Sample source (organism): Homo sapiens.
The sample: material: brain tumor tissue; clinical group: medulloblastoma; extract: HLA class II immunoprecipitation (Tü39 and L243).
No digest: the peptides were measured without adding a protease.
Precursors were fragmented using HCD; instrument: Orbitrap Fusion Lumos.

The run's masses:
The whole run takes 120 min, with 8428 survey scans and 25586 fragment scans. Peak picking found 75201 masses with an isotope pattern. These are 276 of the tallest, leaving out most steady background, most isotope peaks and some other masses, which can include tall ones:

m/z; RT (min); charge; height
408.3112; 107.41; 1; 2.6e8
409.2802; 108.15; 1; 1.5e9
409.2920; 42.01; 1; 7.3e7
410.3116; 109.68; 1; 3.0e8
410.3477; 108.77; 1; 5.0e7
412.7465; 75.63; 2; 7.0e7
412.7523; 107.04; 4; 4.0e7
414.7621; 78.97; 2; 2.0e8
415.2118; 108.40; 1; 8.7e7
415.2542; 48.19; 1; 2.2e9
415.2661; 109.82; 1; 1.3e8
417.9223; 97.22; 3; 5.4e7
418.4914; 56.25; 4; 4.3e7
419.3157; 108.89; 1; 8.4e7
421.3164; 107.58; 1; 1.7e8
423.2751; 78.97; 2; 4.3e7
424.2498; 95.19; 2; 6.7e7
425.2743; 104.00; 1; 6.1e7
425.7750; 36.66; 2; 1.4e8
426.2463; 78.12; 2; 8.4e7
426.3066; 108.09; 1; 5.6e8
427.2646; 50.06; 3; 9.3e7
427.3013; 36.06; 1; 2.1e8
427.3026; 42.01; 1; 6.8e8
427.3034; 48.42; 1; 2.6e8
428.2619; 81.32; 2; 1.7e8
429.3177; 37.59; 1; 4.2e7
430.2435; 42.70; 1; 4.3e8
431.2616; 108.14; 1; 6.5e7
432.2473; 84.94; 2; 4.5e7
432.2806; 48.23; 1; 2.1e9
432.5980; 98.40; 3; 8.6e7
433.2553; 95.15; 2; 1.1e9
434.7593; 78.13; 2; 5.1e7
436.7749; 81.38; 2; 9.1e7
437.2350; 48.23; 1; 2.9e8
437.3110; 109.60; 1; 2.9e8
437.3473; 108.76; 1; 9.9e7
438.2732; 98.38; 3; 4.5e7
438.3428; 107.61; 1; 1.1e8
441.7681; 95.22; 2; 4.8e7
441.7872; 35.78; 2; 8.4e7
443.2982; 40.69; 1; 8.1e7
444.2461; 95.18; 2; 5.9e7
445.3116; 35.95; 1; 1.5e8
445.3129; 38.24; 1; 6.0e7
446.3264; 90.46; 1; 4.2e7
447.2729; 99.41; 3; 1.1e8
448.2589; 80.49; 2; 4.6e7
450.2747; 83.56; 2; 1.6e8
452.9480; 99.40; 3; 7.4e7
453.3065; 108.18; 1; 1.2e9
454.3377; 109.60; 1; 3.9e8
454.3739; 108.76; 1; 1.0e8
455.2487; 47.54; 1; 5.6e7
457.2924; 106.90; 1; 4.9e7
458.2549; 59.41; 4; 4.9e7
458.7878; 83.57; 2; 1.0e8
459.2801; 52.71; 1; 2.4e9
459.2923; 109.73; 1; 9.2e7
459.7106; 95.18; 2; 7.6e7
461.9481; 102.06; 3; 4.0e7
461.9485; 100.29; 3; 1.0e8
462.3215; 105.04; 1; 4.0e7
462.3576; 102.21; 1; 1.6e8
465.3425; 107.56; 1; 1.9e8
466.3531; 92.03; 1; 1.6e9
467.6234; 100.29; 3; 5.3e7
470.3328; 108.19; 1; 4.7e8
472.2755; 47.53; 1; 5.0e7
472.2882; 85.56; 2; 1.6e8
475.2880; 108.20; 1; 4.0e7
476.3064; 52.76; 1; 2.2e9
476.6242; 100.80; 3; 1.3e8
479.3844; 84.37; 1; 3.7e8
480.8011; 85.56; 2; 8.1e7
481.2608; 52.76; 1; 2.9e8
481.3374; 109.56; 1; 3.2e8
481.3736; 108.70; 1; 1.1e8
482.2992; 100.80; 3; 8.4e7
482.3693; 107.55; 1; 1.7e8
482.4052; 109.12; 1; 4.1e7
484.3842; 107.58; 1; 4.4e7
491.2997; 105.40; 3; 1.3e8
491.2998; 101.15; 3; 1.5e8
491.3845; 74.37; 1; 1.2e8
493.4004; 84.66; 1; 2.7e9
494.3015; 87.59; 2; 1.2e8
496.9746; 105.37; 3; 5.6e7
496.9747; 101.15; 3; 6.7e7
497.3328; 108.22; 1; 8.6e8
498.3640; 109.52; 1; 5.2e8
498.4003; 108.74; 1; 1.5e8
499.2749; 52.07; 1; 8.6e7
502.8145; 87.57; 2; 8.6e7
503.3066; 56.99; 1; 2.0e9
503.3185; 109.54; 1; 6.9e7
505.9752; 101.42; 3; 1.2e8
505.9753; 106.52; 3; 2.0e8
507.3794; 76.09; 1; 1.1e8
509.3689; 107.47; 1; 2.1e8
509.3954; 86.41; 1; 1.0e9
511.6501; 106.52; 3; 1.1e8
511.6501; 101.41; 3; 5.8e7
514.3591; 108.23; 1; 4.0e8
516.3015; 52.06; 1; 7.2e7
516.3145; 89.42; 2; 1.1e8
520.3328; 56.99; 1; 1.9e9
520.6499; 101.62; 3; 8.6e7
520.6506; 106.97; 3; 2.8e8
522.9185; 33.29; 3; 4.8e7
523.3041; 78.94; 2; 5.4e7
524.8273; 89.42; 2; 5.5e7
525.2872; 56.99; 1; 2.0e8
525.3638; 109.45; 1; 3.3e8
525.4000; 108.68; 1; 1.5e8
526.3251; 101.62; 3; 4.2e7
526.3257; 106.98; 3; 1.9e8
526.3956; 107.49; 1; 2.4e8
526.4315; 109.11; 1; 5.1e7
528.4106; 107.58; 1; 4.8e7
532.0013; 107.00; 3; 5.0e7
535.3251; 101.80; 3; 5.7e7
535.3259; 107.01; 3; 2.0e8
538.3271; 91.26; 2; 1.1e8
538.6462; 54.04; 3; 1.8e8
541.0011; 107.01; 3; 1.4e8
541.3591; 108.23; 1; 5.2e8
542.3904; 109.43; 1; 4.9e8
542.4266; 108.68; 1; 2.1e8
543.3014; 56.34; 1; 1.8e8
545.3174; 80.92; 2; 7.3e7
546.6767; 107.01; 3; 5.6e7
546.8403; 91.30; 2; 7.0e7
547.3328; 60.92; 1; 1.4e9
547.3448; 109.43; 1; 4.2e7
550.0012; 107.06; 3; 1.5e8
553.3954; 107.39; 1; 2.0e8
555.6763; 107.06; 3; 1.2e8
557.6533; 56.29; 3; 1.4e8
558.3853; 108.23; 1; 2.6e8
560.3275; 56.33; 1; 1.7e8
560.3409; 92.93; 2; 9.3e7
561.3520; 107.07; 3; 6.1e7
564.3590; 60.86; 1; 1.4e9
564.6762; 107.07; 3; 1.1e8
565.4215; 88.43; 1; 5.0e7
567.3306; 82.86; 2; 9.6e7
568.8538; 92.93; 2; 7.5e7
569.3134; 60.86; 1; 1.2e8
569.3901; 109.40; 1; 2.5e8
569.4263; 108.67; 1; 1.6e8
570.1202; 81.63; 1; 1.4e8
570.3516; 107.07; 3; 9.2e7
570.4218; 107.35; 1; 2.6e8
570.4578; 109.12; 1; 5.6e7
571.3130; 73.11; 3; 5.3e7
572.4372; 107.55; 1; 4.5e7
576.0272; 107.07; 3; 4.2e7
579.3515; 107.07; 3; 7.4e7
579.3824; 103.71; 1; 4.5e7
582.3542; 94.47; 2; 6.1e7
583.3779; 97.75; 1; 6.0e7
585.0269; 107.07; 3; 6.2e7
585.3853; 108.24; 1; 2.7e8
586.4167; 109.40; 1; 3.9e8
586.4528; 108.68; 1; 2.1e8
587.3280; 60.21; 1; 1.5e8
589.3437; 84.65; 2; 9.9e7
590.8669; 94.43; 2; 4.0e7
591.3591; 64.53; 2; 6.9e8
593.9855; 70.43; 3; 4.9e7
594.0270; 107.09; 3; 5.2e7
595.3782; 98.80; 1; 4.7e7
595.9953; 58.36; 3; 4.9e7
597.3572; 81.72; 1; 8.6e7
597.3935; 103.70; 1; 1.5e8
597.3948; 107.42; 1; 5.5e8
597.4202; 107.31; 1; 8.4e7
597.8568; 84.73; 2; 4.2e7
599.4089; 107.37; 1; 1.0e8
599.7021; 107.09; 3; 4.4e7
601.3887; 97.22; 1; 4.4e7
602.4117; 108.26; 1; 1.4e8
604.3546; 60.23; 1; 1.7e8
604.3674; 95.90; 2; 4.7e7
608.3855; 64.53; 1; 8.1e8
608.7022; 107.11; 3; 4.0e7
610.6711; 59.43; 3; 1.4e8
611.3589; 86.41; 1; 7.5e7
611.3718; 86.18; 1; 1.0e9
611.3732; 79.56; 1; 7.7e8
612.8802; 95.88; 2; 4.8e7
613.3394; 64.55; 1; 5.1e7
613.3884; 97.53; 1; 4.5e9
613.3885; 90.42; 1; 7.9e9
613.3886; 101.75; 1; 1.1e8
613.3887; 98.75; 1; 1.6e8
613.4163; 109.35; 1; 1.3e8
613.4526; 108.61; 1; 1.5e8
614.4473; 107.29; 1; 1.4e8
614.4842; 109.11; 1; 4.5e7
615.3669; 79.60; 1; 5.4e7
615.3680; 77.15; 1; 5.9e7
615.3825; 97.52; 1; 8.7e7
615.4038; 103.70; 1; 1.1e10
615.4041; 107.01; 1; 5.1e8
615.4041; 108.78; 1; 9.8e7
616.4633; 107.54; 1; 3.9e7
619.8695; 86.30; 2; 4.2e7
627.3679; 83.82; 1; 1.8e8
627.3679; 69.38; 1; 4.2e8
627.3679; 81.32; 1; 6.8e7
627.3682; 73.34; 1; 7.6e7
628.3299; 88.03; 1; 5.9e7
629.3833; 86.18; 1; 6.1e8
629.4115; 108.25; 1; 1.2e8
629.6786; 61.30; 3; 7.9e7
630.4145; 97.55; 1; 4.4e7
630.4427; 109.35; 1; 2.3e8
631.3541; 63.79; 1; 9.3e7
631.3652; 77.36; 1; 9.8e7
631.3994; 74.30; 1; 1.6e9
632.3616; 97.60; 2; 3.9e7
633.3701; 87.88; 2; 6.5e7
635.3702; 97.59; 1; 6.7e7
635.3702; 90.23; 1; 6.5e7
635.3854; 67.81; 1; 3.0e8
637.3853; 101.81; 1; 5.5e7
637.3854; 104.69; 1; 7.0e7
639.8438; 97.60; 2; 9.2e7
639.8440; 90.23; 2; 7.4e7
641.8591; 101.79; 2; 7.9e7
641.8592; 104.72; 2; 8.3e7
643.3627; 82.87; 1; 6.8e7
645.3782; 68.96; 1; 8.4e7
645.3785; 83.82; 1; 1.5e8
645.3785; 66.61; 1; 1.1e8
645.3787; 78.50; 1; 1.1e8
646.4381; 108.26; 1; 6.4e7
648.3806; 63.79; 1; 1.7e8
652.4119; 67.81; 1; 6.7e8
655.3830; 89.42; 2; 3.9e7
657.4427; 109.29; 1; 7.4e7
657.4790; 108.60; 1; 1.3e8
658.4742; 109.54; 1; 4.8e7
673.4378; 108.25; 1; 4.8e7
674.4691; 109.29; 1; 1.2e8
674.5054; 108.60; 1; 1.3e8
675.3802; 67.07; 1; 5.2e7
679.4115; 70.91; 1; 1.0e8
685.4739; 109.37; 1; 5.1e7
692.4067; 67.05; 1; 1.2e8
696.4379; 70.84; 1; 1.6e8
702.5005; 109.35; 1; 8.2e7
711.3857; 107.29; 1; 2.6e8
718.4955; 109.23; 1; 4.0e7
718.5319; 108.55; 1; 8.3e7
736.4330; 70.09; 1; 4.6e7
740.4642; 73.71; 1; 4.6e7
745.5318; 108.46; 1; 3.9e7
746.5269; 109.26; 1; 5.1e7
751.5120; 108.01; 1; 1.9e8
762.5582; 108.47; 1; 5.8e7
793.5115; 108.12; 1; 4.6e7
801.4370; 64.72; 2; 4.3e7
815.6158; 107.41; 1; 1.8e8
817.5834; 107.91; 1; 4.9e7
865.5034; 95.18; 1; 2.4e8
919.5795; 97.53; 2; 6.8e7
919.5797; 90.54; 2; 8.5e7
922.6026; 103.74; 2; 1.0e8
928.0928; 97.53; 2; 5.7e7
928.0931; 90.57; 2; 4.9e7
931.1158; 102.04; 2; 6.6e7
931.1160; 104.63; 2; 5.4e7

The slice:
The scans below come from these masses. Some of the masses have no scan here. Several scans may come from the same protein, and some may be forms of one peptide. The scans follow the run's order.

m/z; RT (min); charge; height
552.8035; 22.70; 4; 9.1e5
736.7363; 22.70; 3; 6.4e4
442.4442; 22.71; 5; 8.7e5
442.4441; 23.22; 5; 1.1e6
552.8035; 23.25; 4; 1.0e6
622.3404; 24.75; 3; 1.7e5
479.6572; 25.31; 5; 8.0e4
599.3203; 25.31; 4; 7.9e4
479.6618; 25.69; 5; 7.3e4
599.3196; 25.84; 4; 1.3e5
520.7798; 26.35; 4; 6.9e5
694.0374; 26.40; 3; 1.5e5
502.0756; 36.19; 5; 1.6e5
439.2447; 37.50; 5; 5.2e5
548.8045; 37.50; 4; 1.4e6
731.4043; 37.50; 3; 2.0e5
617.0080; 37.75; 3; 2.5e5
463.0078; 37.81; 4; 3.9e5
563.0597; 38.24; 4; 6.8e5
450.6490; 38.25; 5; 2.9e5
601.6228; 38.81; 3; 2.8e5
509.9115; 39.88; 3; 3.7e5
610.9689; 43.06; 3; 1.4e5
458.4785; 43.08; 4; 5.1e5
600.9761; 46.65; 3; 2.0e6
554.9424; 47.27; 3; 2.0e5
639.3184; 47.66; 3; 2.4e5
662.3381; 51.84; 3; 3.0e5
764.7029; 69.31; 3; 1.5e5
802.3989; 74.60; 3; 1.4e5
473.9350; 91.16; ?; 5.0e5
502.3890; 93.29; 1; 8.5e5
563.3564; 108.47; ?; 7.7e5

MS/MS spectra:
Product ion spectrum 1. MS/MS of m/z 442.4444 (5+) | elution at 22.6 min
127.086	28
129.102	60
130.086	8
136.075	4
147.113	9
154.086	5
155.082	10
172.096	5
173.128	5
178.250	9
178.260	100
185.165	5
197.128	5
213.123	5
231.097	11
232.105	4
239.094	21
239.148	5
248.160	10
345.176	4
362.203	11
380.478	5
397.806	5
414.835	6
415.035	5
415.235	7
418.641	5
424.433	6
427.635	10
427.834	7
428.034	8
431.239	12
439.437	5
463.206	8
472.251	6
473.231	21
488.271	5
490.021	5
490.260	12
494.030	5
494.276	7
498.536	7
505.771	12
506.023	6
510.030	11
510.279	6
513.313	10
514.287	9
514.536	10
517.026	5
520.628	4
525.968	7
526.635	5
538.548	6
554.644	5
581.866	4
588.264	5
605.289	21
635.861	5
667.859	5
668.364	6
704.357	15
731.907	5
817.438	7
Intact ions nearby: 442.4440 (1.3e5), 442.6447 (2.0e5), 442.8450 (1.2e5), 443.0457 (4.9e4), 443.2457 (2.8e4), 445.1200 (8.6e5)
Peaks accounted for: 147.113 is y1 | 248.160 is y2 | 362.203 is y3 | 490.260 is y4 | 605.289 is y5 | 704.357 is y6 | 817.438 is y7 | 667.859 is y11^2 | 731.907 is y12^2 | 488.271 is y12^3 | 525.968 is y13^3 | 155.082 is b2 | 129.102 is y1-18 | 130.086 is y1-17 | 345.176 is y3-17 | 472.251 is y4-18 | 473.231 is y4-17 | 588.264 is y5-17 | 635.861 is y11-64^2 | 127.086 is a2 | 463.206 is internal PNNH | 668.364 is y11^2 M+1
Leading candidate: GPNNHLLKNM[Oxidation]KKIVDQNTK
Assignment confidence: near certain
Source protein: Carboxypeptidase E (CPE, P16870)

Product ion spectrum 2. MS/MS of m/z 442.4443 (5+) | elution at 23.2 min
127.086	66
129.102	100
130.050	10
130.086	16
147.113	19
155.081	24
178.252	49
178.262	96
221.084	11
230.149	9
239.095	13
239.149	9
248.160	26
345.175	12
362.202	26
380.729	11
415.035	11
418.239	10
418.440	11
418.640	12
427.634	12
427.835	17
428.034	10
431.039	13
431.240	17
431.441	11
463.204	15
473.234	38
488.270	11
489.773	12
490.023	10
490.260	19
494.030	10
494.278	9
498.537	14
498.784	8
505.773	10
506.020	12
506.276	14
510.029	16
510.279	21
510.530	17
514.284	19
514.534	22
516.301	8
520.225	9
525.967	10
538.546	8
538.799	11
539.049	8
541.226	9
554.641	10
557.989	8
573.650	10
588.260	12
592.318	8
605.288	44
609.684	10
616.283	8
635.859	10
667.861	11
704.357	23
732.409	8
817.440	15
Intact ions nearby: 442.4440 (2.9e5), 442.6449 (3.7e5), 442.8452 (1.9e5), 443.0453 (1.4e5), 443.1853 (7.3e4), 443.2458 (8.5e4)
Same precursor as scan 1. Recurring here: scan 1's y3, y4, y5, y6, y7, y11^2, y12^3 and y13^3.
Peaks accounted for: 147.113 is y1 | 248.160 is y2 | 362.202 is y3 | 490.260 is y4 | 605.288 is y5 | 704.357 is y6 | 817.440 is y7 | 667.861 is y11^2 | 488.270 is y12^3 | 525.967 is y13^3 | 431.039 is y18^5 | 155.081 is b2 | 520.225 is b5 | 573.650 is b15^3 | 129.102 is y1-18 | 130.086 is y1-17 | 230.149 is y2-18 | 345.175 is y3-17 | 473.234 is y4-17 | 588.260 is y5-17 | 635.859 is y11-64^2 | 616.283 is b6-17 | 127.086 is a2 | 463.204 is internal PNNH | 431.240 is y18^5 M+1 | 431.441 is y18^5 M+2
Leading candidate: GPNNHLLKNM[Oxidation]KKIVDQNTK
Assignment confidence: near certain
Source protein: Carboxypeptidase E (CPE, P16870)

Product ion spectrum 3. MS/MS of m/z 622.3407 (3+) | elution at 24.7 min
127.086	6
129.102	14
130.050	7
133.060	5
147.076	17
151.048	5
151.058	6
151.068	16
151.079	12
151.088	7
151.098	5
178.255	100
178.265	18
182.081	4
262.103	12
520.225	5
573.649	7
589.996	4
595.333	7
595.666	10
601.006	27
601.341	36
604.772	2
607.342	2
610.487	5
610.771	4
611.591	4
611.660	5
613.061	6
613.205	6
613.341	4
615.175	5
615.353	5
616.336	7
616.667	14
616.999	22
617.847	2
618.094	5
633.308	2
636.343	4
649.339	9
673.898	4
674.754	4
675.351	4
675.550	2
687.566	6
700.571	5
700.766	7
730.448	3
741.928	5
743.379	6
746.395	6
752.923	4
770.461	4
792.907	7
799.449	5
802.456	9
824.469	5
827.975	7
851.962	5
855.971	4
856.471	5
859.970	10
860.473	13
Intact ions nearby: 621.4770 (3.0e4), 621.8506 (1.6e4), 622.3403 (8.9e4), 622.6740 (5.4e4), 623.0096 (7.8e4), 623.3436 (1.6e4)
Compared with scan 2, this peptide measures about 343.18 Da lighter. Shared peaks include scan 2's b5. Shifted by that mass: that scan's y4 to 147.076 (y1 here), y5 to 262.103 (y2 here).
Peaks accounted for: 147.076 is y1 | 262.103 is y2 | 730.448 is y6 | 741.928 is y12^2 | 855.971 is y14^2 | 520.225 is b5 | 633.308 is b6 | 746.395 is b7 | 752.923 is b13^2 | 802.456 is b14^2 | 859.970 is b15^2 | 130.050 is y1-17 | 856.471 is b8-18 | 127.086 is a2 | 601.006 is parent-64^3 | 616.336 is parent-18^3 | 616.667 is parent-17^3 | 601.341 is parent-64^3 M+1 | 616.999 is parent-17^3 M+1 | 860.473 is b15^2 M+1
Leading candidate: GPNNHLLKNM[Oxidation]KKIVDQ
Assignment confidence: near certain
Source protein: Carboxypeptidase E (CPE, P16870)

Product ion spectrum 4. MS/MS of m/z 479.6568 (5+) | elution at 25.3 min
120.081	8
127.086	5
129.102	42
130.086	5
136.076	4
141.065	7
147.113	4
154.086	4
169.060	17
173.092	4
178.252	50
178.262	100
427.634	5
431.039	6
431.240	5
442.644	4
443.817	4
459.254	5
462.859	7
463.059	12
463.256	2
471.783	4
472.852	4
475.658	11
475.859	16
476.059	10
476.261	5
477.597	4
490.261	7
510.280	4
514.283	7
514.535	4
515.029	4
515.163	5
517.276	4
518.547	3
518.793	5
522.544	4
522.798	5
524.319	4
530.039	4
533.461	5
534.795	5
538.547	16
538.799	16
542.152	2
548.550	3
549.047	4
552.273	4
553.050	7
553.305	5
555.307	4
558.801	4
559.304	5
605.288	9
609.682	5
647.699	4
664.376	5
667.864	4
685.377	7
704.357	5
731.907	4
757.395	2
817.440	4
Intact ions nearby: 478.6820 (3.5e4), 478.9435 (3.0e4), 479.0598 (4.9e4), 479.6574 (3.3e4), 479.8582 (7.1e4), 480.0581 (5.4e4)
Relative to scan 1, this peptide measures about 186.06 Da heavier. Shared peaks include that scan's y1, y4, y5, y6, y7, y11^2 and y12^2.
Peaks accounted for: 147.113 is y1 | 490.261 is y4 | 605.288 is y5 | 704.357 is y6 | 817.440 is y7 | 667.864 is y11^2 | 731.907 is y12^2 | 685.377 is y17^3 | 431.039 is y18^5 | 129.102 is y1-18 | 130.086 is y1-17 | 173.092 is y3-17^2 | 169.060 is b2-18 | 476.059 is parent-18^5 | 431.240 is y18^5 M+1 | 476.261 is parent-18^5 M+1
Leading candidate: EGGPNNHLLKNM[Oxidation]KKIVDQNTK
Assignment confidence: very likely
Source protein: Carboxypeptidase E (CPE, P16870)

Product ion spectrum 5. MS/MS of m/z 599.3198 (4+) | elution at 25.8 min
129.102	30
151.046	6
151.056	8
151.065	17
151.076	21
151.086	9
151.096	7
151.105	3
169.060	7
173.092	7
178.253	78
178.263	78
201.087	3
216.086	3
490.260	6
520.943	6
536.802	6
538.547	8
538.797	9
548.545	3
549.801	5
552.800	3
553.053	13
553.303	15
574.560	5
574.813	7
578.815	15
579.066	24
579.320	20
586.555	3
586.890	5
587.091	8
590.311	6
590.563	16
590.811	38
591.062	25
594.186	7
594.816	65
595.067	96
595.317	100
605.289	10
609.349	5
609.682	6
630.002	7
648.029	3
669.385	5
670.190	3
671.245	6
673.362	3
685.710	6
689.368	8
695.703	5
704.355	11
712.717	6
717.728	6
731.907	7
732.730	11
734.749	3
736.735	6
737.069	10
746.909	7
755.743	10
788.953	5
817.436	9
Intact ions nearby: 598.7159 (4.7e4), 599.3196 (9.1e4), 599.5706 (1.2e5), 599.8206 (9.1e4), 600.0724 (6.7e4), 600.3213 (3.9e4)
The same neutral mass as scan 4, at another charge and at about the same time. Shared peaks include scan 4's y4, y5, y6, y7 and y12^2.
Peaks accounted for: 490.260 is y4 | 605.289 is y5 | 704.355 is y6 | 817.436 is y7 | 731.907 is y12^2 | 609.349 is y15^3 | 717.728 is y18^3 | 538.547 is y18^4 | 736.735 is y19^3 | 552.800 is y19^4 | 755.743 is y20^3 | 129.102 is y1-18 | 173.092 is y3-17^2 | 169.060 is b2-18 | 594.816 is parent-18^4 | 595.067 is parent-17^4 | 689.368 is internal PNNHLL | 538.797 is y18^4 M+1 | 595.317 is parent-17^4 M+1 | 609.682 is y15^3 M+1 | 737.069 is y19^3 M+1
Leading candidate: EGGPNNHLLKNM[Oxidation]KKIVDQNTK
Assignment confidence: very likely
Source protein: Carboxypeptidase E (CPE, P16870)

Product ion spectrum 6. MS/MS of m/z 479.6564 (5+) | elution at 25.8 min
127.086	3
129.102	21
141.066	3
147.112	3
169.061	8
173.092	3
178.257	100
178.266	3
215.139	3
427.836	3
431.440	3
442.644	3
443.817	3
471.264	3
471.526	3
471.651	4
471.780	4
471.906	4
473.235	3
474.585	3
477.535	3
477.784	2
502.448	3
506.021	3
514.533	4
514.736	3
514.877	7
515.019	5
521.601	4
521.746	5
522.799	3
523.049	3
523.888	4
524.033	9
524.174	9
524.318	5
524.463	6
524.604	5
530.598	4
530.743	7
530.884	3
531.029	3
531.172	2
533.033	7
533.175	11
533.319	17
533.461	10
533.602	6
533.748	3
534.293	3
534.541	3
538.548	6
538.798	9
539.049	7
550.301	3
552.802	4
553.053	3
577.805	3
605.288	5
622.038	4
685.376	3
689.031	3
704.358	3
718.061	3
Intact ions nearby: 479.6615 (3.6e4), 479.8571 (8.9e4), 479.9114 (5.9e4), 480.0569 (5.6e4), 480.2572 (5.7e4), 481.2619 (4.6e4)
The same precursor as scan 4. Shared peaks include that scan's y1, y5, y6 and y17^3.
Peaks accounted for: 147.112 is y1 | 605.288 is y5 | 704.358 is y6 | 685.376 is y17^3 | 129.102 is y1-18 | 173.092 is y3-17^2 | 473.235 is y4-17 | 169.061 is b2-18
Leading candidate: EGGPNNHLLKNM[Oxidation]KKIVDQNTK
Assignment confidence: toss-up
Source protein: Carboxypeptidase E (CPE, P16870), if the peptide is right

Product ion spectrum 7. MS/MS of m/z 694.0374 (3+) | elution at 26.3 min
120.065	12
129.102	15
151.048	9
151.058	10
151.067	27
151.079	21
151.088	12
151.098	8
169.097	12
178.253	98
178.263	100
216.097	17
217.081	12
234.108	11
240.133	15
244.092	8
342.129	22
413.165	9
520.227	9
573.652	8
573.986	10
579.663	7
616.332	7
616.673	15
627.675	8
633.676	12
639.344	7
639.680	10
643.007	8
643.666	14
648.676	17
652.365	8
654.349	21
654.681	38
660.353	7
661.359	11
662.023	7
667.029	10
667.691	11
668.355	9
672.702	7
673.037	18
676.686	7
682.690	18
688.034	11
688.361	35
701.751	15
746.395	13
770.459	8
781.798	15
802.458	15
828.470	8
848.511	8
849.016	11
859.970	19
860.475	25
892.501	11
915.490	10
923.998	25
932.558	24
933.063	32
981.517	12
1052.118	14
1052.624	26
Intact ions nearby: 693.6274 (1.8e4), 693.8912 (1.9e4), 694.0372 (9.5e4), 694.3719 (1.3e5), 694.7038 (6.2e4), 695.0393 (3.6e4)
Relative to scan 2, the neutral mass is about 128.09 Da lighter. Recurring here: that scan's b5. Moved by the same mass: that scan's y2 to 120.065 (y1 here), y3 to 234.108 (y2 here).
Peaks accounted for: 120.065 is y1 | 234.108 is y2 | 520.227 is b5 | 746.395 is b7 | 802.458 is b14^2 | 859.970 is b15^2 | 923.998 is b16^2 | 216.097 is y2-18 | 217.081 is y2-17 | 915.490 is b16-17^2 | 672.702 is parent-64^3 | 688.034 is parent-18^3 | 688.361 is parent-17^3 | 860.475 is b15^2 M+1
Leading candidate: GPNNHLLKNM[Oxidation]KKIVDQNT
Assignment confidence: very likely
Source protein: Carboxypeptidase E (CPE, P16870)

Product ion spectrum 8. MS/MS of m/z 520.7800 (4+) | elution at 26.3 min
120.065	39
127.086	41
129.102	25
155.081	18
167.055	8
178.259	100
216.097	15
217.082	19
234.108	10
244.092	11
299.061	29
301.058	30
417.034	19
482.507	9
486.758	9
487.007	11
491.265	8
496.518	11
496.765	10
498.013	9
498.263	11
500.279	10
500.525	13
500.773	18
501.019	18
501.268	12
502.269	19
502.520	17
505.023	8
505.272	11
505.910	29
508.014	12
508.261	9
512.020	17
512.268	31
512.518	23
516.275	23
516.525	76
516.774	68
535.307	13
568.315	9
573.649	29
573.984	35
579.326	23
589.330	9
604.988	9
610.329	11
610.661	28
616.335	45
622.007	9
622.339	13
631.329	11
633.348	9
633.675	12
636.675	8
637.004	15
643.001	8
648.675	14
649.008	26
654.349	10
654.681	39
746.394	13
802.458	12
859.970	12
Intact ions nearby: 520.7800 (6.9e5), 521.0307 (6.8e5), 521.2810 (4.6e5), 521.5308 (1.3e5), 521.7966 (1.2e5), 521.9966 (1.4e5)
The same neutral mass as scan 7, at another charge and at about the same time. Recurring here: scan 7's b7, b14^2, b15^2, y1 and y2.
Peaks accounted for: 120.065 is y1 | 234.108 is y2 | 155.081 is b2 | 746.394 is b7 | 802.458 is b14^2 | 535.307 is b14^3 | 859.970 is b15^2 | 573.649 is b15^3 | 616.335 is b16^3 | 654.349 is b17^3 | 216.097 is y2-18 | 217.082 is y2-17 | 127.086 is a2 | 516.275 is parent-18^4 | 516.525 is parent-17^4 | 516.774 is parent-17^4 M+1 | 573.984 is b15^3 M+1
Leading candidate: GPNNHLLKNM[Oxidation]KKIVDQNT
Assignment confidence: very likely
Source protein: Carboxypeptidase E (CPE, P16870)

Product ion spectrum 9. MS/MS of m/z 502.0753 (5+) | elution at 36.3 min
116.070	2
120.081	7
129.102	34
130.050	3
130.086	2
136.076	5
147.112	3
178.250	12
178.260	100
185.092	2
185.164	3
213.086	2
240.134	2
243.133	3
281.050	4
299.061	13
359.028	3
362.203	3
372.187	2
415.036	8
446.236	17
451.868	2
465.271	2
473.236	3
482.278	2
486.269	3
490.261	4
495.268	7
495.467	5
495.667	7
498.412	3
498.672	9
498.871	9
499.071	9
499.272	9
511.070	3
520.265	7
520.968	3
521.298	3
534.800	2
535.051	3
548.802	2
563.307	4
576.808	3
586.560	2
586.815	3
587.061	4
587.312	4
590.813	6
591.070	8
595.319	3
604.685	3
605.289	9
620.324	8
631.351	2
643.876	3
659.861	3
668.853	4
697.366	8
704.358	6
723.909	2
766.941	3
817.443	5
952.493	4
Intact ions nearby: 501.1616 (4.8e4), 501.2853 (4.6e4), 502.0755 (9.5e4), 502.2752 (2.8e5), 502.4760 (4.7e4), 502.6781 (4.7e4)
Relative to scan 5, the neutral mass is about 112.09 Da heavier. Shared peaks include scan 5's y4, y5, y6 and y7.
Peaks accounted for: 147.112 is y1 | 362.203 is y3 | 490.261 is y4 | 605.289 is y5 | 704.358 is y6 | 817.443 is y7 | 659.861 is y11^2 | 723.909 is y12^2 | 372.187 is b4 | 129.102 is y1-18 | 130.086 is y1-17 | 116.070 is y2-17^2 | 473.236 is y4-17 | 240.134 is b2-18 | 498.672 is parent-17^5 | 498.871 is parent-17^5 M+1 | 499.071 is parent-17^5 M+2 | 499.272 is parent-17^5 M+3
Leading candidate: KEGGPNNHLLKNMKKIVDQNTK
Assignment confidence: very likely
Source protein: Carboxypeptidase E (CPE, P16870)

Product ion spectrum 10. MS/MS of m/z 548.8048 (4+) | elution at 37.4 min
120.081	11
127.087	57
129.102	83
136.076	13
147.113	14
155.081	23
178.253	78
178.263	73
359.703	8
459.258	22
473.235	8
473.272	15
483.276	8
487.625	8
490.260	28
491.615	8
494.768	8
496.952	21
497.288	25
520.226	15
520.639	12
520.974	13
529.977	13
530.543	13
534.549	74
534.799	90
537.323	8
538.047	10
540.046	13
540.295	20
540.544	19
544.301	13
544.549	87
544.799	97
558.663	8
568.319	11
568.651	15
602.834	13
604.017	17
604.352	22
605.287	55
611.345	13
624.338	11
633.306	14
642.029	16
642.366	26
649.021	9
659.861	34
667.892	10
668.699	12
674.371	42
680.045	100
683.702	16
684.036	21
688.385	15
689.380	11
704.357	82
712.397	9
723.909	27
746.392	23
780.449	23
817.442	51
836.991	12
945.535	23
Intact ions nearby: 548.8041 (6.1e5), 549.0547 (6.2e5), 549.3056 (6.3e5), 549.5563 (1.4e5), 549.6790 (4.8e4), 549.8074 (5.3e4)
Compared with scan 2, the neutral mass is about 16.00 Da lighter. Recurring here: that scan's b2, b5, y1, y4, y5, y6 and y7. Moved by the same mass, divided by the ion's charge: scan 2's b15^3 to 568.319, y11^2 to 659.861, y13^3 to 520.639.
Peaks accounted for: 147.113 is y1 | 490.260 is y4 | 605.287 is y5 | 704.357 is y6 | 817.442 is y7 | 945.535 is y8 | 473.272 is y8^2 | 537.323 is y9^2 | 602.834 is y10^2 | 659.861 is y11^2 | 723.909 is y12^2 | 780.449 is y13^2 | 520.639 is y13^3 | 836.991 is y14^2 | 604.017 is y15^3 | 642.029 is y16^3 | 680.045 is y17^3 | 712.397 is y18^3 | 534.549 is y18^4 | 155.081 is b2 | 520.226 is b5 | 633.306 is b6 | 746.392 is b7 | 494.768 is b9^2 | 624.338 is b11^2 | 688.385 is b12^2 | 459.258 is b12^3 | 496.952 is b13^3 | 529.977 is b14^3 | 568.319 is b15^3 | 649.021 is b17^3 | 129.102 is y1-18 | 473.235 is y4-17 | 127.087 is a2 | 544.301 is parent-18^4 | 544.549 is parent-17^4 | 497.288 is b13^3 M+1 | 520.974 is y13^3 M+1 | 534.799 is y18^4 M+1 | 544.799 is parent-17^4 M+1 | 568.651 is b15^3 M+1 | 604.352 is y15^3 M+1 | 642.366 is y16^3 M+1
Leading candidate: GPNNHLLKNMKKIVDQNTK
Assignment confidence: near certain
Source protein: Carboxypeptidase E (CPE, P16870)

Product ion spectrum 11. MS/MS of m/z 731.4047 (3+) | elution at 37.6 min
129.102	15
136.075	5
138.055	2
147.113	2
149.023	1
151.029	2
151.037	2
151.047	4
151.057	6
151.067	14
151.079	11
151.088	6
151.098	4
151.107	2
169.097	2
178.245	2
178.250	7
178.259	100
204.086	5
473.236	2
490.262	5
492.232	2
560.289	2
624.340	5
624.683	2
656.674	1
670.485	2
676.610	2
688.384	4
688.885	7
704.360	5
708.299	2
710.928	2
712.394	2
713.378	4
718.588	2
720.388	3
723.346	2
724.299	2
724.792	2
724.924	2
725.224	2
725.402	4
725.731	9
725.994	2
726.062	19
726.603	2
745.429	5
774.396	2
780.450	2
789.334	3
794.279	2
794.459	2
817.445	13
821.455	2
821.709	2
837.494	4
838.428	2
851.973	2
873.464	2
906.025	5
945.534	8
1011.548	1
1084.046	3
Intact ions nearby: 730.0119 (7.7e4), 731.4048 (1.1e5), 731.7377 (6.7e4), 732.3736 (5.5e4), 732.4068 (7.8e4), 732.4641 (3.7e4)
Same neutral mass as scan 10, in a different charge state and at about the same time. Recurring here: scan 10's b12^2, y1, y4, y6, y7, y8, y13^2 and y18^3.
Peaks accounted for: 147.113 is y1 | 490.262 is y4 | 704.360 is y6 | 817.445 is y7 | 945.534 is y8 | 780.450 is y13^2 | 712.394 is y18^3 | 560.289 is b10^2 | 624.340 is b11^2 | 688.384 is b12^2 | 794.459 is b14^2 | 851.973 is b15^2 | 129.102 is y1-18 | 473.236 is y4-17 | 725.402 is parent-18^3 | 725.731 is parent-17^3 | 726.062 is parent-17^3 M+1
Leading candidate: GPNNHLLKNMKKIVDQNTK
Assignment confidence: very likely
Source protein: Carboxypeptidase E (CPE, P16870)

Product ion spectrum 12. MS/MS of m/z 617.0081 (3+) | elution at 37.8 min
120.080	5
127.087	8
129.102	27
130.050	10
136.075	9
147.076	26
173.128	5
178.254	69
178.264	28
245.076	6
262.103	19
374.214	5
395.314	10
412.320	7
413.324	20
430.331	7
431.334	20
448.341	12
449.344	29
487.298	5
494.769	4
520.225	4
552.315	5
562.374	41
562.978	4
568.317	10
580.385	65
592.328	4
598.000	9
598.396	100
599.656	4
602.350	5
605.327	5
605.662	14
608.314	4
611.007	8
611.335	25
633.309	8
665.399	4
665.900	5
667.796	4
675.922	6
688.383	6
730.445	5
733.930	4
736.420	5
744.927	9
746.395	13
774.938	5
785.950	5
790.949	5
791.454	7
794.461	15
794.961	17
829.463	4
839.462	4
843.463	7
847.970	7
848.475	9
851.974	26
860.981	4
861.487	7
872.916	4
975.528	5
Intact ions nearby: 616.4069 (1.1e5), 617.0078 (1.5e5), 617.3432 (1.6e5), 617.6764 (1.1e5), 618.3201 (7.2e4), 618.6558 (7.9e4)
Relative to scan 3, the neutral mass is about 16.00 Da lighter. Shared peaks include that scan's b5, b6, b7, y1, y2 and y6. Moved by the same mass, divided by the ion's charge: scan 3's b13^2 to 744.927, b14^2 to 794.461, b15^2 to 851.974, y12^2 to 733.930, y14^2 to 847.970.
Peaks accounted for: 147.076 is y1 | 262.103 is y2 | 602.350 is y5 | 730.445 is y6 | 861.487 is y7 | 975.528 is y8 | 552.315 is y9^2 | 665.399 is y11^2 | 733.930 is y12^2 | 790.949 is y13^2 | 847.970 is y14^2 | 598.000 is y15^3 | 520.225 is b5 | 633.309 is b6 | 746.395 is b7 | 494.769 is b9^2 | 688.383 is b12^2 | 744.927 is b13^2 | 794.461 is b14^2 | 851.974 is b15^2 | 130.050 is y1-17 | 245.076 is y2-17 | 839.462 is y14-17^2 | 736.420 is b13-17^2 | 785.950 is b14-17^2 | 127.087 is a2 | 611.007 is parent-18^3 | 611.335 is parent-17^3 | 665.900 is y11^2 M+1 | 791.454 is y13^2 M+1 | 794.961 is b14^2 M+1 | 848.475 is y14^2 M+1
Leading candidate: GPNNHLLKNMKKIVDQ
Assignment confidence: near certain
Source protein: Carboxypeptidase E (CPE, P16870)

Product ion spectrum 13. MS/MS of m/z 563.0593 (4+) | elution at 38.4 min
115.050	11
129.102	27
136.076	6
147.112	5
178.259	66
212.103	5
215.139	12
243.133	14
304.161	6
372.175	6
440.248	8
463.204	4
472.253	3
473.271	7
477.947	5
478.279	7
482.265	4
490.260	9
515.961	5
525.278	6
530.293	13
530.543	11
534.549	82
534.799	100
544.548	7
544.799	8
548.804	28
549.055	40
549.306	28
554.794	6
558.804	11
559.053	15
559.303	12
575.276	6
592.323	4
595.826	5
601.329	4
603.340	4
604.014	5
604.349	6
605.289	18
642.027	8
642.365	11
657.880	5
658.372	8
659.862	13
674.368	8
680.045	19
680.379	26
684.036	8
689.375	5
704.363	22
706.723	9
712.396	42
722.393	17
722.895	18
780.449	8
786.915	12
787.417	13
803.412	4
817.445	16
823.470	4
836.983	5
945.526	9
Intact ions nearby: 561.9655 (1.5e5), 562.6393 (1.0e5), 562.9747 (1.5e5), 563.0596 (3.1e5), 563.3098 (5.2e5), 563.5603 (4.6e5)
Compared with scan 11, this peptide measures about 57.02 Da heavier. Shared peaks include that scan's y1, y4, y6, y7, y8, y13^2 and y18^3.
Peaks accounted for: 147.112 is y1 | 490.260 is y4 | 605.289 is y5 | 704.363 is y6 | 817.445 is y7 | 945.526 is y8 | 473.271 is y8^2 | 659.862 is y11^2 | 440.248 is y11^3 | 780.449 is y13^2 | 836.983 is y14^2 | 604.014 is y15^3 | 642.027 is y16^3 | 680.045 is y17^3 | 712.396 is y18^3 | 534.549 is y18^4 | 548.804 is y19^4 | 115.050 is b2 | 212.103 is b3 | 803.412 is b8 | 515.961 is b14^3 | 129.102 is y1-18 | 472.253 is y4-18 | 558.804 is parent-17^4 | 463.204 is internal PNNH | 478.279 is internal NHLL | 689.375 is internal PNNHLL | 534.799 is y18^4 M+1 | 549.055 is y19^4 M+1 | 549.306 is y19^4 M+2 | 559.053 is parent-17^4 M+1 | 559.303 is parent-17^4 M+2 | 604.349 is y15^3 M+1 | 642.365 is y16^3 M+1 | 680.379 is y17^3 M+1
Leading candidate: GGPNNHLLKNMKKIVDQNTK
Assignment confidence: near certain
Source protein: Carboxypeptidase E (CPE, P16870)

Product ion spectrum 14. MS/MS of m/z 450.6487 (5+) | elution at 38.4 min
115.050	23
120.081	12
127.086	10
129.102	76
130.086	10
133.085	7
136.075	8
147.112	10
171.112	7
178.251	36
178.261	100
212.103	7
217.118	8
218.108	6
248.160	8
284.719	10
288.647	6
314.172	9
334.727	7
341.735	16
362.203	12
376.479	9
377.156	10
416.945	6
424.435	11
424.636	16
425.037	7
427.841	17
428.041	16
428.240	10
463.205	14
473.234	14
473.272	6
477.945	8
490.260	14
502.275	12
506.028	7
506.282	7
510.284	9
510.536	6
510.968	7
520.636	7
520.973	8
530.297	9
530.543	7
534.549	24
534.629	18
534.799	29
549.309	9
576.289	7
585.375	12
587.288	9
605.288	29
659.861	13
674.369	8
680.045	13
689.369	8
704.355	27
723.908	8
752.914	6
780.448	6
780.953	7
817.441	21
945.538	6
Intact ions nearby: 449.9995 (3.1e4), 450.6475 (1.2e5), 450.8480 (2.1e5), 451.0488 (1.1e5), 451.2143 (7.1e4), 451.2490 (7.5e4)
Same neutral mass as scan 13, at another charge and at about the same time. The peaks in common include scan 13's y5, y6, y7, y8, y8^2, y11^2, y13^2 and y17^3.
Peaks accounted for: 147.112 is y1 | 248.160 is y2 | 362.203 is y3 | 490.260 is y4 | 605.288 is y5 | 704.355 is y6 | 817.441 is y7 | 945.538 is y8 | 473.272 is y8^2 | 659.861 is y11^2 | 723.908 is y12^2 | 780.448 is y13^2 | 520.636 is y13^3 | 680.045 is y17^3 | 427.841 is y18^5 | 115.050 is b2 | 212.103 is b3 | 129.102 is y1-18 | 130.086 is y1-17 | 473.234 is y4-17 | 463.205 is internal PNNH | 576.289 is internal PNNHL | 689.369 is internal PNNHLL | 428.041 is y18^5 M+1 | 428.240 is y18^5 M+2 | 520.973 is y13^3 M+1 | 780.953 is y13^2 M+1
Leading candidate: GGPNNHLLKNMKKIVDQNTK
Assignment confidence: near certain
Source protein: Carboxypeptidase E (CPE, P16870)

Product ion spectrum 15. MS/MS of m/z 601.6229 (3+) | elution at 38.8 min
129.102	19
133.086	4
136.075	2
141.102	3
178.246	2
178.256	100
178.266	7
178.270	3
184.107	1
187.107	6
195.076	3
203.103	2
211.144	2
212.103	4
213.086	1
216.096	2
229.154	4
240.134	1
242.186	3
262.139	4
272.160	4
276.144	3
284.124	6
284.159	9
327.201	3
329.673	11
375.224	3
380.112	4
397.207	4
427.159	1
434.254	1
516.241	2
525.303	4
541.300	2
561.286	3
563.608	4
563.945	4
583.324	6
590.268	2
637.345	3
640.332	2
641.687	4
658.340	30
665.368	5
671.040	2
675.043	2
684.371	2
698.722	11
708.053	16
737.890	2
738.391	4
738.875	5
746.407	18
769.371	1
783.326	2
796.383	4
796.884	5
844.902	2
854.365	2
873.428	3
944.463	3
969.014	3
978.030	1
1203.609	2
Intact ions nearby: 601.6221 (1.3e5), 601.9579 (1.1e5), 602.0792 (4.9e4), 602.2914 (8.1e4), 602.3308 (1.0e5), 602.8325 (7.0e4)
Peaks accounted for: 262.139 is y2 | 375.224 is y3 | 561.286 is y5 | 658.340 is y6 | 329.673 is y6^2 | 873.428 is y8 | 944.463 is y9 | 738.875 is y14^2 | 796.383 is y15^2 | 844.902 is y16^2 | 563.608 is y16^3 | 212.103 is b2 | 640.332 is y6-18 | 769.371 is y7-17 | 195.076 is b2-17 | 184.107 is a2 | 284.124 is internal PGE | 397.207 is internal PGEL | 525.303 is internal PGELK | 563.945 is y16^3 M+1 | 796.884 is y15^2 M+1
Leading candidate: NPDGFEKAASQPGELKD
Assignment confidence: near certain
Source protein: Carboxypeptidase E (CPE, P16870)

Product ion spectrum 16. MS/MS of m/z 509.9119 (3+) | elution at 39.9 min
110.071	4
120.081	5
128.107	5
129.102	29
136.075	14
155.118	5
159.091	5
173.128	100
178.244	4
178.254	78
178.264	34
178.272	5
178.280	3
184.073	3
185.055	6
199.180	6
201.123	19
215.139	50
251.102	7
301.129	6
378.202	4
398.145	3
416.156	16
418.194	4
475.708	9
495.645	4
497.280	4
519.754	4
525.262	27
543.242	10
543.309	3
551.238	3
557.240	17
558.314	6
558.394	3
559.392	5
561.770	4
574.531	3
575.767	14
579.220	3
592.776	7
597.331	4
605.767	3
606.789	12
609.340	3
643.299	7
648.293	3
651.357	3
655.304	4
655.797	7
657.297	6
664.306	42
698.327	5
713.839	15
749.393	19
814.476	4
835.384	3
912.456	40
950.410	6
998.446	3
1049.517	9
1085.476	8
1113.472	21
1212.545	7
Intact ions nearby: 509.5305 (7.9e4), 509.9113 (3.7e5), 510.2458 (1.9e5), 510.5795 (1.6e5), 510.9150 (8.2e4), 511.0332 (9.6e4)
Peaks accounted for: 215.139 is y2 | 378.202 is y3 | 749.393 is y6 | 912.456 is y7 | 1049.517 is y8 | 525.262 is y8^2 | 606.789 is y9^2 | 664.306 is y10^2 | 713.839 is y11^2 | 201.123 is b2 | 575.767 is b9^2 | 657.297 is b10^2 | 655.304 is y10-18^2 | 655.797 is y10-17^2 | 648.293 is b10-18^2 | 173.128 is a2 | 251.102 is internal YS | 301.129 is internal YH | 416.156 is internal DYH | 579.220 is internal DYHY | 110.071 is imm(H) | 136.075 is imm(Y)
Leading candidate: TVDYHYSRQYPV
Assignment confidence: near certain
Source protein: Semaphorin-6D (SEMA6D, Q8NFY4)

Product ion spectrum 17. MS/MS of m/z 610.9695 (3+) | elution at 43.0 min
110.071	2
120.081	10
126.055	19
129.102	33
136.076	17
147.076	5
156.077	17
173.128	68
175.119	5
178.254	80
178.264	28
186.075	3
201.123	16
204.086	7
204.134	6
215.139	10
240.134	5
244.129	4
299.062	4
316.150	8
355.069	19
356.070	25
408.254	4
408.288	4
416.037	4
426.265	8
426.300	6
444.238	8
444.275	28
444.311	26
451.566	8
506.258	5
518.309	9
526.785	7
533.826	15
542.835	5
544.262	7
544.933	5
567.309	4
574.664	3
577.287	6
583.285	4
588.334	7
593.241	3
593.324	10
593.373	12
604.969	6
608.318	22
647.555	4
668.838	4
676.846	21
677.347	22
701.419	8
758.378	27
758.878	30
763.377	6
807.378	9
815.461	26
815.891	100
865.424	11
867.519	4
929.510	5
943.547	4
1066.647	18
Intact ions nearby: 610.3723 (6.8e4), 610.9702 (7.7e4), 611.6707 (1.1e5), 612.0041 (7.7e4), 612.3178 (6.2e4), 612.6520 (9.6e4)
Compared with scan 16, the neutral mass is about 303.17 Da heavier. The peaks in common include scan 16's b2. Moved by the same mass, divided by the ion's charge: that scan's y2 to 518.309 (y4 here), y8^2 to 676.846 (y10^2 here), y9^2 to 758.378 (y11^2 here), y10^2 to 815.891 (y12^2 here), y11^2 to 865.424 (y13^2 here).
Peaks accounted for: 175.119 is y1 | 518.309 is y4 | 526.785 is y8^2 | 608.318 is y9^2 | 676.846 is y10^2 | 758.378 is y11^2 | 815.891 is y12^2 | 544.262 is y12^3 | 865.424 is y13^2 | 577.287 is y13^3 | 201.123 is b2 | 316.150 is b3 | 807.378 is y12-17^2 | 173.128 is a2 | 604.969 is parent-18^3 | 110.071 is imm(H) | 120.081 is imm(F) | 136.076 is imm(Y) | 677.347 is y10^2 M+1 | 758.878 is y11^2 M+1
Leading candidate: TVDYHYSRQYPVFR
Assignment confidence: near certain
Source protein: Semaphorin-6D (SEMA6D, Q8NFY4)

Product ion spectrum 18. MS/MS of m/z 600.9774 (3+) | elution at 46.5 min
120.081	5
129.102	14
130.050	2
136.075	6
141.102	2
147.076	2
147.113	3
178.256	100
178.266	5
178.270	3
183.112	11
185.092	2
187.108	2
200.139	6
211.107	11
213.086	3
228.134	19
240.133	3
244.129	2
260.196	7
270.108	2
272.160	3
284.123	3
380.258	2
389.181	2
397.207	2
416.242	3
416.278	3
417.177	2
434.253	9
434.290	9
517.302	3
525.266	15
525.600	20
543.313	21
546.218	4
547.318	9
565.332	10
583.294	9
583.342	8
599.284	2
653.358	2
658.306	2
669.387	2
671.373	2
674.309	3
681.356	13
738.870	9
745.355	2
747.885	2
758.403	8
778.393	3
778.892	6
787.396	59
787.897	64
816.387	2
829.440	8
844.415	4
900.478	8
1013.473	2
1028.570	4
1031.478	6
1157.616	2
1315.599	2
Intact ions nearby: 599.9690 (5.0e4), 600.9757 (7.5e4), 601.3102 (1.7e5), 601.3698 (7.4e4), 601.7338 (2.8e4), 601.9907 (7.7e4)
Peaks accounted for: 147.113 is y1 | 260.196 is y2 | 543.313 is y5 | 272.160 is y5^2 | 671.373 is y6 | 758.403 is y7 | 829.440 is y8 | 900.478 is y9 | 1028.570 is y10 | 1157.616 is y11 | 681.356 is y13^2 | 738.870 is y14^2 | 787.396 is y15^2 | 525.266 is y15^3 | 844.415 is y16^2 | 228.134 is b2 | 129.102 is y1-18 | 653.358 is y6-18 | 778.393 is y15-18^2 | 211.107 is b2-17 | 200.139 is a2 | 270.108 is internal PDG | 284.123 is internal PGE | 397.207 is internal PGEL | 417.177 is internal PDGF | 546.218 is internal PDGFE | 674.309 is internal PDGFEK | 120.081 is imm(F) | 525.600 is y15^3 M+1 | 787.897 is y15^2 M+1
Leading candidate: LNPDGFEKAASQPGELK
Assignment confidence: near certain
Source protein: Carboxypeptidase E (CPE, P16870)

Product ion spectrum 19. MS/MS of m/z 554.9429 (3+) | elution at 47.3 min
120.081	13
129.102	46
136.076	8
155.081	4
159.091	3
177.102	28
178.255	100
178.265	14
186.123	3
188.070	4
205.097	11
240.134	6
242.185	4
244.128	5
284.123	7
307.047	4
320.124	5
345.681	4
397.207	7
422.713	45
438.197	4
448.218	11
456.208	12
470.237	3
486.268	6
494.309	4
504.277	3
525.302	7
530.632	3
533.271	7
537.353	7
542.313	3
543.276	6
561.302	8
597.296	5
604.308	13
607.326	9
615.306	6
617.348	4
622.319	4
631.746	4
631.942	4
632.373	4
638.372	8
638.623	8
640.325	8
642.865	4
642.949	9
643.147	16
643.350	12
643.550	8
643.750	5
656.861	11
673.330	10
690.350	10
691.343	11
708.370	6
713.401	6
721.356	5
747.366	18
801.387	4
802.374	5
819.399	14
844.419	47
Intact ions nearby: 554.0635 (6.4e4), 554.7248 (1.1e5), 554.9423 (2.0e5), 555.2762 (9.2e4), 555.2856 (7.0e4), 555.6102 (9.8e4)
Peaks accounted for: 320.124 is y2 | 448.218 is y3 | 561.302 is y4 | 690.350 is y5 | 747.366 is y6 | 844.419 is y7 | 422.713 is y7^2 | 205.097 is b2 | 533.271 is b5 | 604.308 is b6 | 691.343 is b7 | 819.399 is b8 | 673.330 is b7-18 | 801.387 is b8-18 | 802.374 is b8-17 | 721.356 is b14-17^2 | 177.102 is a2 | 284.123 is internal PGE | 397.207 is internal PGEL | 525.302 is internal PGELK | 640.325 is internal PGELKD | 120.081 is imm(F) | 159.091 is imm(W)
Leading candidate: GFEKAASQPGELKDW
Assignment confidence: near certain
Source protein: Carboxypeptidase E (CPE, P16870)

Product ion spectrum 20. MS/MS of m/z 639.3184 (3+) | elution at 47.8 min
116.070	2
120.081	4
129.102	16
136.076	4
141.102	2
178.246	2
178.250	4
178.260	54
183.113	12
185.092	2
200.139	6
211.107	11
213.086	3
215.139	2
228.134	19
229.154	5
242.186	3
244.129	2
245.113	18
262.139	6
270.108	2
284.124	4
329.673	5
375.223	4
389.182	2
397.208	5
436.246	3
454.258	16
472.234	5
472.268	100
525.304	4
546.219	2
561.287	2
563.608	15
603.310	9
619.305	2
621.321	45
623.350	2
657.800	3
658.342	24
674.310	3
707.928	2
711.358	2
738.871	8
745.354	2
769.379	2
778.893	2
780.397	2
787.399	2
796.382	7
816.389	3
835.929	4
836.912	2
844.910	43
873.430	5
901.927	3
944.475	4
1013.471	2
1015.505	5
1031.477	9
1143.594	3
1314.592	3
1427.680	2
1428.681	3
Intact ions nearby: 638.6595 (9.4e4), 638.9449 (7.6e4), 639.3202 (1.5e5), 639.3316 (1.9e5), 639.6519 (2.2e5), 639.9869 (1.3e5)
Compared with scan 15, the neutral mass is about 113.09 Da heavier. Recurring here: scan 15's y6, y6^2, y8, y9, y14^2, y15^2, y16^2 and y16^3.
Peaks accounted for: 262.139 is y2 | 375.223 is y3 | 561.287 is y5 | 658.342 is y6 | 329.673 is y6^2 | 873.430 is y8 | 944.475 is y9 | 1015.505 is y10 | 1143.594 is y11 | 738.871 is y14^2 | 796.382 is y15^2 | 844.910 is y16^2 | 563.608 is y16^3 | 901.927 is y17^2 | 228.134 is b2 | 244.129 is y2-18 | 245.113 is y2-17 | 769.379 is y7-17 | 211.107 is b2-17 | 200.139 is a2 | 270.108 is internal PDG | 284.124 is internal PGE | 397.208 is internal PGEL | 525.304 is internal PGELK | 546.219 is internal PDGFE | 674.310 is internal PDGFEK | 120.081 is imm(F)
Leading candidate: LNPDGFEKAASQPGELKD
Assignment confidence: near certain
Source protein: Carboxypeptidase E (CPE, P16870)

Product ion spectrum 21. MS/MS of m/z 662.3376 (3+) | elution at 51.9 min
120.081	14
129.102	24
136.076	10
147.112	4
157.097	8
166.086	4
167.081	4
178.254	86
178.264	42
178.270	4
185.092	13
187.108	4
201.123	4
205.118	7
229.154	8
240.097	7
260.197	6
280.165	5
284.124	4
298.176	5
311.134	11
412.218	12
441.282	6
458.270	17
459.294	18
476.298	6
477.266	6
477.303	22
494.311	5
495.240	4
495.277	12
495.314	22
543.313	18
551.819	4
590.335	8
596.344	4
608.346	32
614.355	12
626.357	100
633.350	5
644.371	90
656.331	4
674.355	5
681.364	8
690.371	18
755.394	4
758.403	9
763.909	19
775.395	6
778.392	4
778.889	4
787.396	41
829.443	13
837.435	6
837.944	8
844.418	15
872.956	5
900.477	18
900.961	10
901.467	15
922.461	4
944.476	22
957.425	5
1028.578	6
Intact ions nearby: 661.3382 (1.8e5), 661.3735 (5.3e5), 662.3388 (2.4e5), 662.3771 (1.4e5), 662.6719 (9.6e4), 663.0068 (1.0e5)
Against scan 18, this peptide measures about 184.08 Da heavier. Recurring here: that scan's y2, y5, y7, y8, y9, y10, y15^2 and y16^2. Moved by the same mass: that scan's b2 to 412.218 (b4 here).
Peaks accounted for: 147.112 is y1 | 260.197 is y2 | 543.313 is y5 | 758.403 is y7 | 829.443 is y8 | 900.477 is y9 | 1028.578 is y10 | 787.396 is y15^2 | 844.418 is y16^2 | 900.961 is y17^2 | 944.476 is y18^2 | 185.092 is b2 | 298.176 is b3 | 412.218 is b4 | 957.425 is b9 | 129.102 is y1-18 | 778.392 is y15-18^2 | 778.889 is y15-17^2 | 167.081 is b2-18 | 280.165 is b3-18 | 157.097 is a2 | 656.331 is parent-18^3 | 284.124 is internal PGE | 120.081 is imm(F) | 901.467 is y17^2 M+1
Leading candidate: PSLNPDGFEKAASQPGELK
Assignment confidence: near certain
Source protein: Carboxypeptidase E (CPE, P16870)

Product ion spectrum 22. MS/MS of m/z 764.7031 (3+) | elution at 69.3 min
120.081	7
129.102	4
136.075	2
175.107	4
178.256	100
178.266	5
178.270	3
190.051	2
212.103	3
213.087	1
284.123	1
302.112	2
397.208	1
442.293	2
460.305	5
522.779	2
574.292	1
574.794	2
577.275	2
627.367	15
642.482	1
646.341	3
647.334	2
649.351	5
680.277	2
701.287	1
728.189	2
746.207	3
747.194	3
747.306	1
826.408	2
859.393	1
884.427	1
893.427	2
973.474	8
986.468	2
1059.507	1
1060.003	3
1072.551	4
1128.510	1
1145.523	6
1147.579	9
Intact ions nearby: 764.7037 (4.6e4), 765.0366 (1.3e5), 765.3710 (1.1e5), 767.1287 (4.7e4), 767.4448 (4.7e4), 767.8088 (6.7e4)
Against scan 15, this peptide measures about 489.24 Da heavier. Recurring here: scan 15's b2. Moved by the same mass, divided by the ion's charge: that scan's y6 to 1147.579 (y10 here), y6^2 to 574.292 (y10^2 here).
Peaks accounted for: 175.107 is y2 | 1147.579 is y10 | 574.292 is y10^2 | 212.103 is b2 | 859.393 is b8 | 1145.523 is b11 | 1059.507 is b19^2 | 826.408 is b16-18^2 | 120.081 is imm(F)
Leading candidate: NPDGFEKAASQPGELKDWFVG
Assignment confidence: toss-up
Source protein: Carboxypeptidase E (CPE, P16870), if the peptide is right

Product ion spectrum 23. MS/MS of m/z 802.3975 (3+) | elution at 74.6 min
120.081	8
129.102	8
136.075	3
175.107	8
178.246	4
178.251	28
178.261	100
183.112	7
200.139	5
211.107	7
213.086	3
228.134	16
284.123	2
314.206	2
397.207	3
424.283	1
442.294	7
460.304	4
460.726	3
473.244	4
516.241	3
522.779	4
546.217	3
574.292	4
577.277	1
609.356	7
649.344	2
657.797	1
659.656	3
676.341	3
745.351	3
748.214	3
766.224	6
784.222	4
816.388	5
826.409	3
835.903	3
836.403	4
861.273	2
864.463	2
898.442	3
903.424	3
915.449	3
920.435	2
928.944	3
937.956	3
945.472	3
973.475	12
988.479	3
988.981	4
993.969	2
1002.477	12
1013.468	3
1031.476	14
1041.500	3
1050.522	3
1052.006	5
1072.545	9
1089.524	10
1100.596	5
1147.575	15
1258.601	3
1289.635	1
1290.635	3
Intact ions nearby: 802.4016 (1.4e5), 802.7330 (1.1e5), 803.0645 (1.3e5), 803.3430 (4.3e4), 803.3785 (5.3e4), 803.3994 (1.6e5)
Relative to scan 20, this peptide measures about 489.24 Da heavier. Recurring here: scan 20's b2. Moved by the same mass, divided by the ion's charge: that scan's y3 to 864.463 (y7 here), y5 to 1050.522 (y9 here), y6 to 1147.575 (y10 here), y6^2 to 574.292 (y10^2 here), y16^2 to 1089.524 (y20^2 here).
Peaks accounted for: 175.107 is y2 | 864.463 is y7 | 1050.522 is y9 | 1147.575 is y10 | 574.292 is y10^2 | 1089.524 is y20^2 | 228.134 is b2 | 1258.601 is b12 | 211.107 is b2-17 | 200.139 is a2 | 120.081 is imm(F)
Leading candidate: LNPDGFEKAASQPGELKDWFVG
Assignment confidence: toss-up
Source protein: Carboxypeptidase E (CPE, P16870), if the peptide is right

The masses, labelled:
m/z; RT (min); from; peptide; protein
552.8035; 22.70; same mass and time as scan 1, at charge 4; GPNNHLLKNM[Oxidation]KKIVDQNTK; CPE
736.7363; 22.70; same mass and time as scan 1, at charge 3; GPNNHLLKNM[Oxidation]KKIVDQNTK; CPE
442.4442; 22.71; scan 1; GPNNHLLKNM[Oxidation]KKIVDQNTK; CPE
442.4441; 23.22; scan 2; GPNNHLLKNM[Oxidation]KKIVDQNTK; CPE
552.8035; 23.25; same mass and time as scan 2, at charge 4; GPNNHLLKNM[Oxidation]KKIVDQNTK; CPE
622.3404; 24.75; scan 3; GPNNHLLKNM[Oxidation]KKIVDQ; CPE
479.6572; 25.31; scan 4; EGGPNNHLLKNM[Oxidation]KKIVDQNTK; CPE
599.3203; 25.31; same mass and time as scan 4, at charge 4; EGGPNNHLLKNM[Oxidation]KKIVDQNTK; CPE
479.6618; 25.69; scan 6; EGGPNNHLLKNM[Oxidation]KKIVDQNTK (uncertain); CPE, if the peptide is right
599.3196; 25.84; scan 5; EGGPNNHLLKNM[Oxidation]KKIVDQNTK; CPE
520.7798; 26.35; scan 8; GPNNHLLKNM[Oxidation]KKIVDQNT; CPE
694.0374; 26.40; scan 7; GPNNHLLKNM[Oxidation]KKIVDQNT; CPE
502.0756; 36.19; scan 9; KEGGPNNHLLKNMKKIVDQNTK; CPE
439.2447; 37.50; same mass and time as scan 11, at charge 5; GPNNHLLKNMKKIVDQNTK; CPE
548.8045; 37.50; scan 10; GPNNHLLKNMKKIVDQNTK; CPE
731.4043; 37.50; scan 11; GPNNHLLKNMKKIVDQNTK; CPE
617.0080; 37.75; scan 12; GPNNHLLKNMKKIVDQ; CPE
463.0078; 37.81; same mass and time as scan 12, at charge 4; GPNNHLLKNMKKIVDQ; CPE
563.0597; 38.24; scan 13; GGPNNHLLKNMKKIVDQNTK; CPE
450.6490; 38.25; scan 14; GGPNNHLLKNMKKIVDQNTK; CPE
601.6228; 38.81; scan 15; NPDGFEKAASQPGELKD; CPE
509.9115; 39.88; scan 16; TVDYHYSRQYPV; SEMA6D
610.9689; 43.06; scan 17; TVDYHYSRQYPVFR; SEMA6D
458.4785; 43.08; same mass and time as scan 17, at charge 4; TVDYHYSRQYPVFR; SEMA6D
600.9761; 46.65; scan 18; LNPDGFEKAASQPGELK; CPE
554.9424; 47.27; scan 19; GFEKAASQPGELKDW; CPE
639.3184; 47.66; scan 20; LNPDGFEKAASQPGELKD; CPE
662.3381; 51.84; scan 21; PSLNPDGFEKAASQPGELK; CPE
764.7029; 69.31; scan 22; NPDGFEKAASQPGELKDWFVG (uncertain); CPE, if the peptide is right
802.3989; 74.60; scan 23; LNPDGFEKAASQPGELKDWFVG (uncertain); CPE, if the peptide is right
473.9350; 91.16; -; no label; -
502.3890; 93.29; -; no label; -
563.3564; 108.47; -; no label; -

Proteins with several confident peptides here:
- Scans 1, 2, 3, 4, 5, 7, 8, 9, 10, 11, 12, 13, 14, 15, 18, 19, 20 and 21: 11 peptides of Carboxypeptidase E (CPE, P16870). These scans cover residues 155-175 and 203-224 of its 476 residues. Scans 6, 22 and 23 may belong here too.
- Scans 16 and 17: 2 peptides of Semaphorin-6D (SEMA6D, Q8NFY4). These scans cover residues 32-45 of its 1073 residues.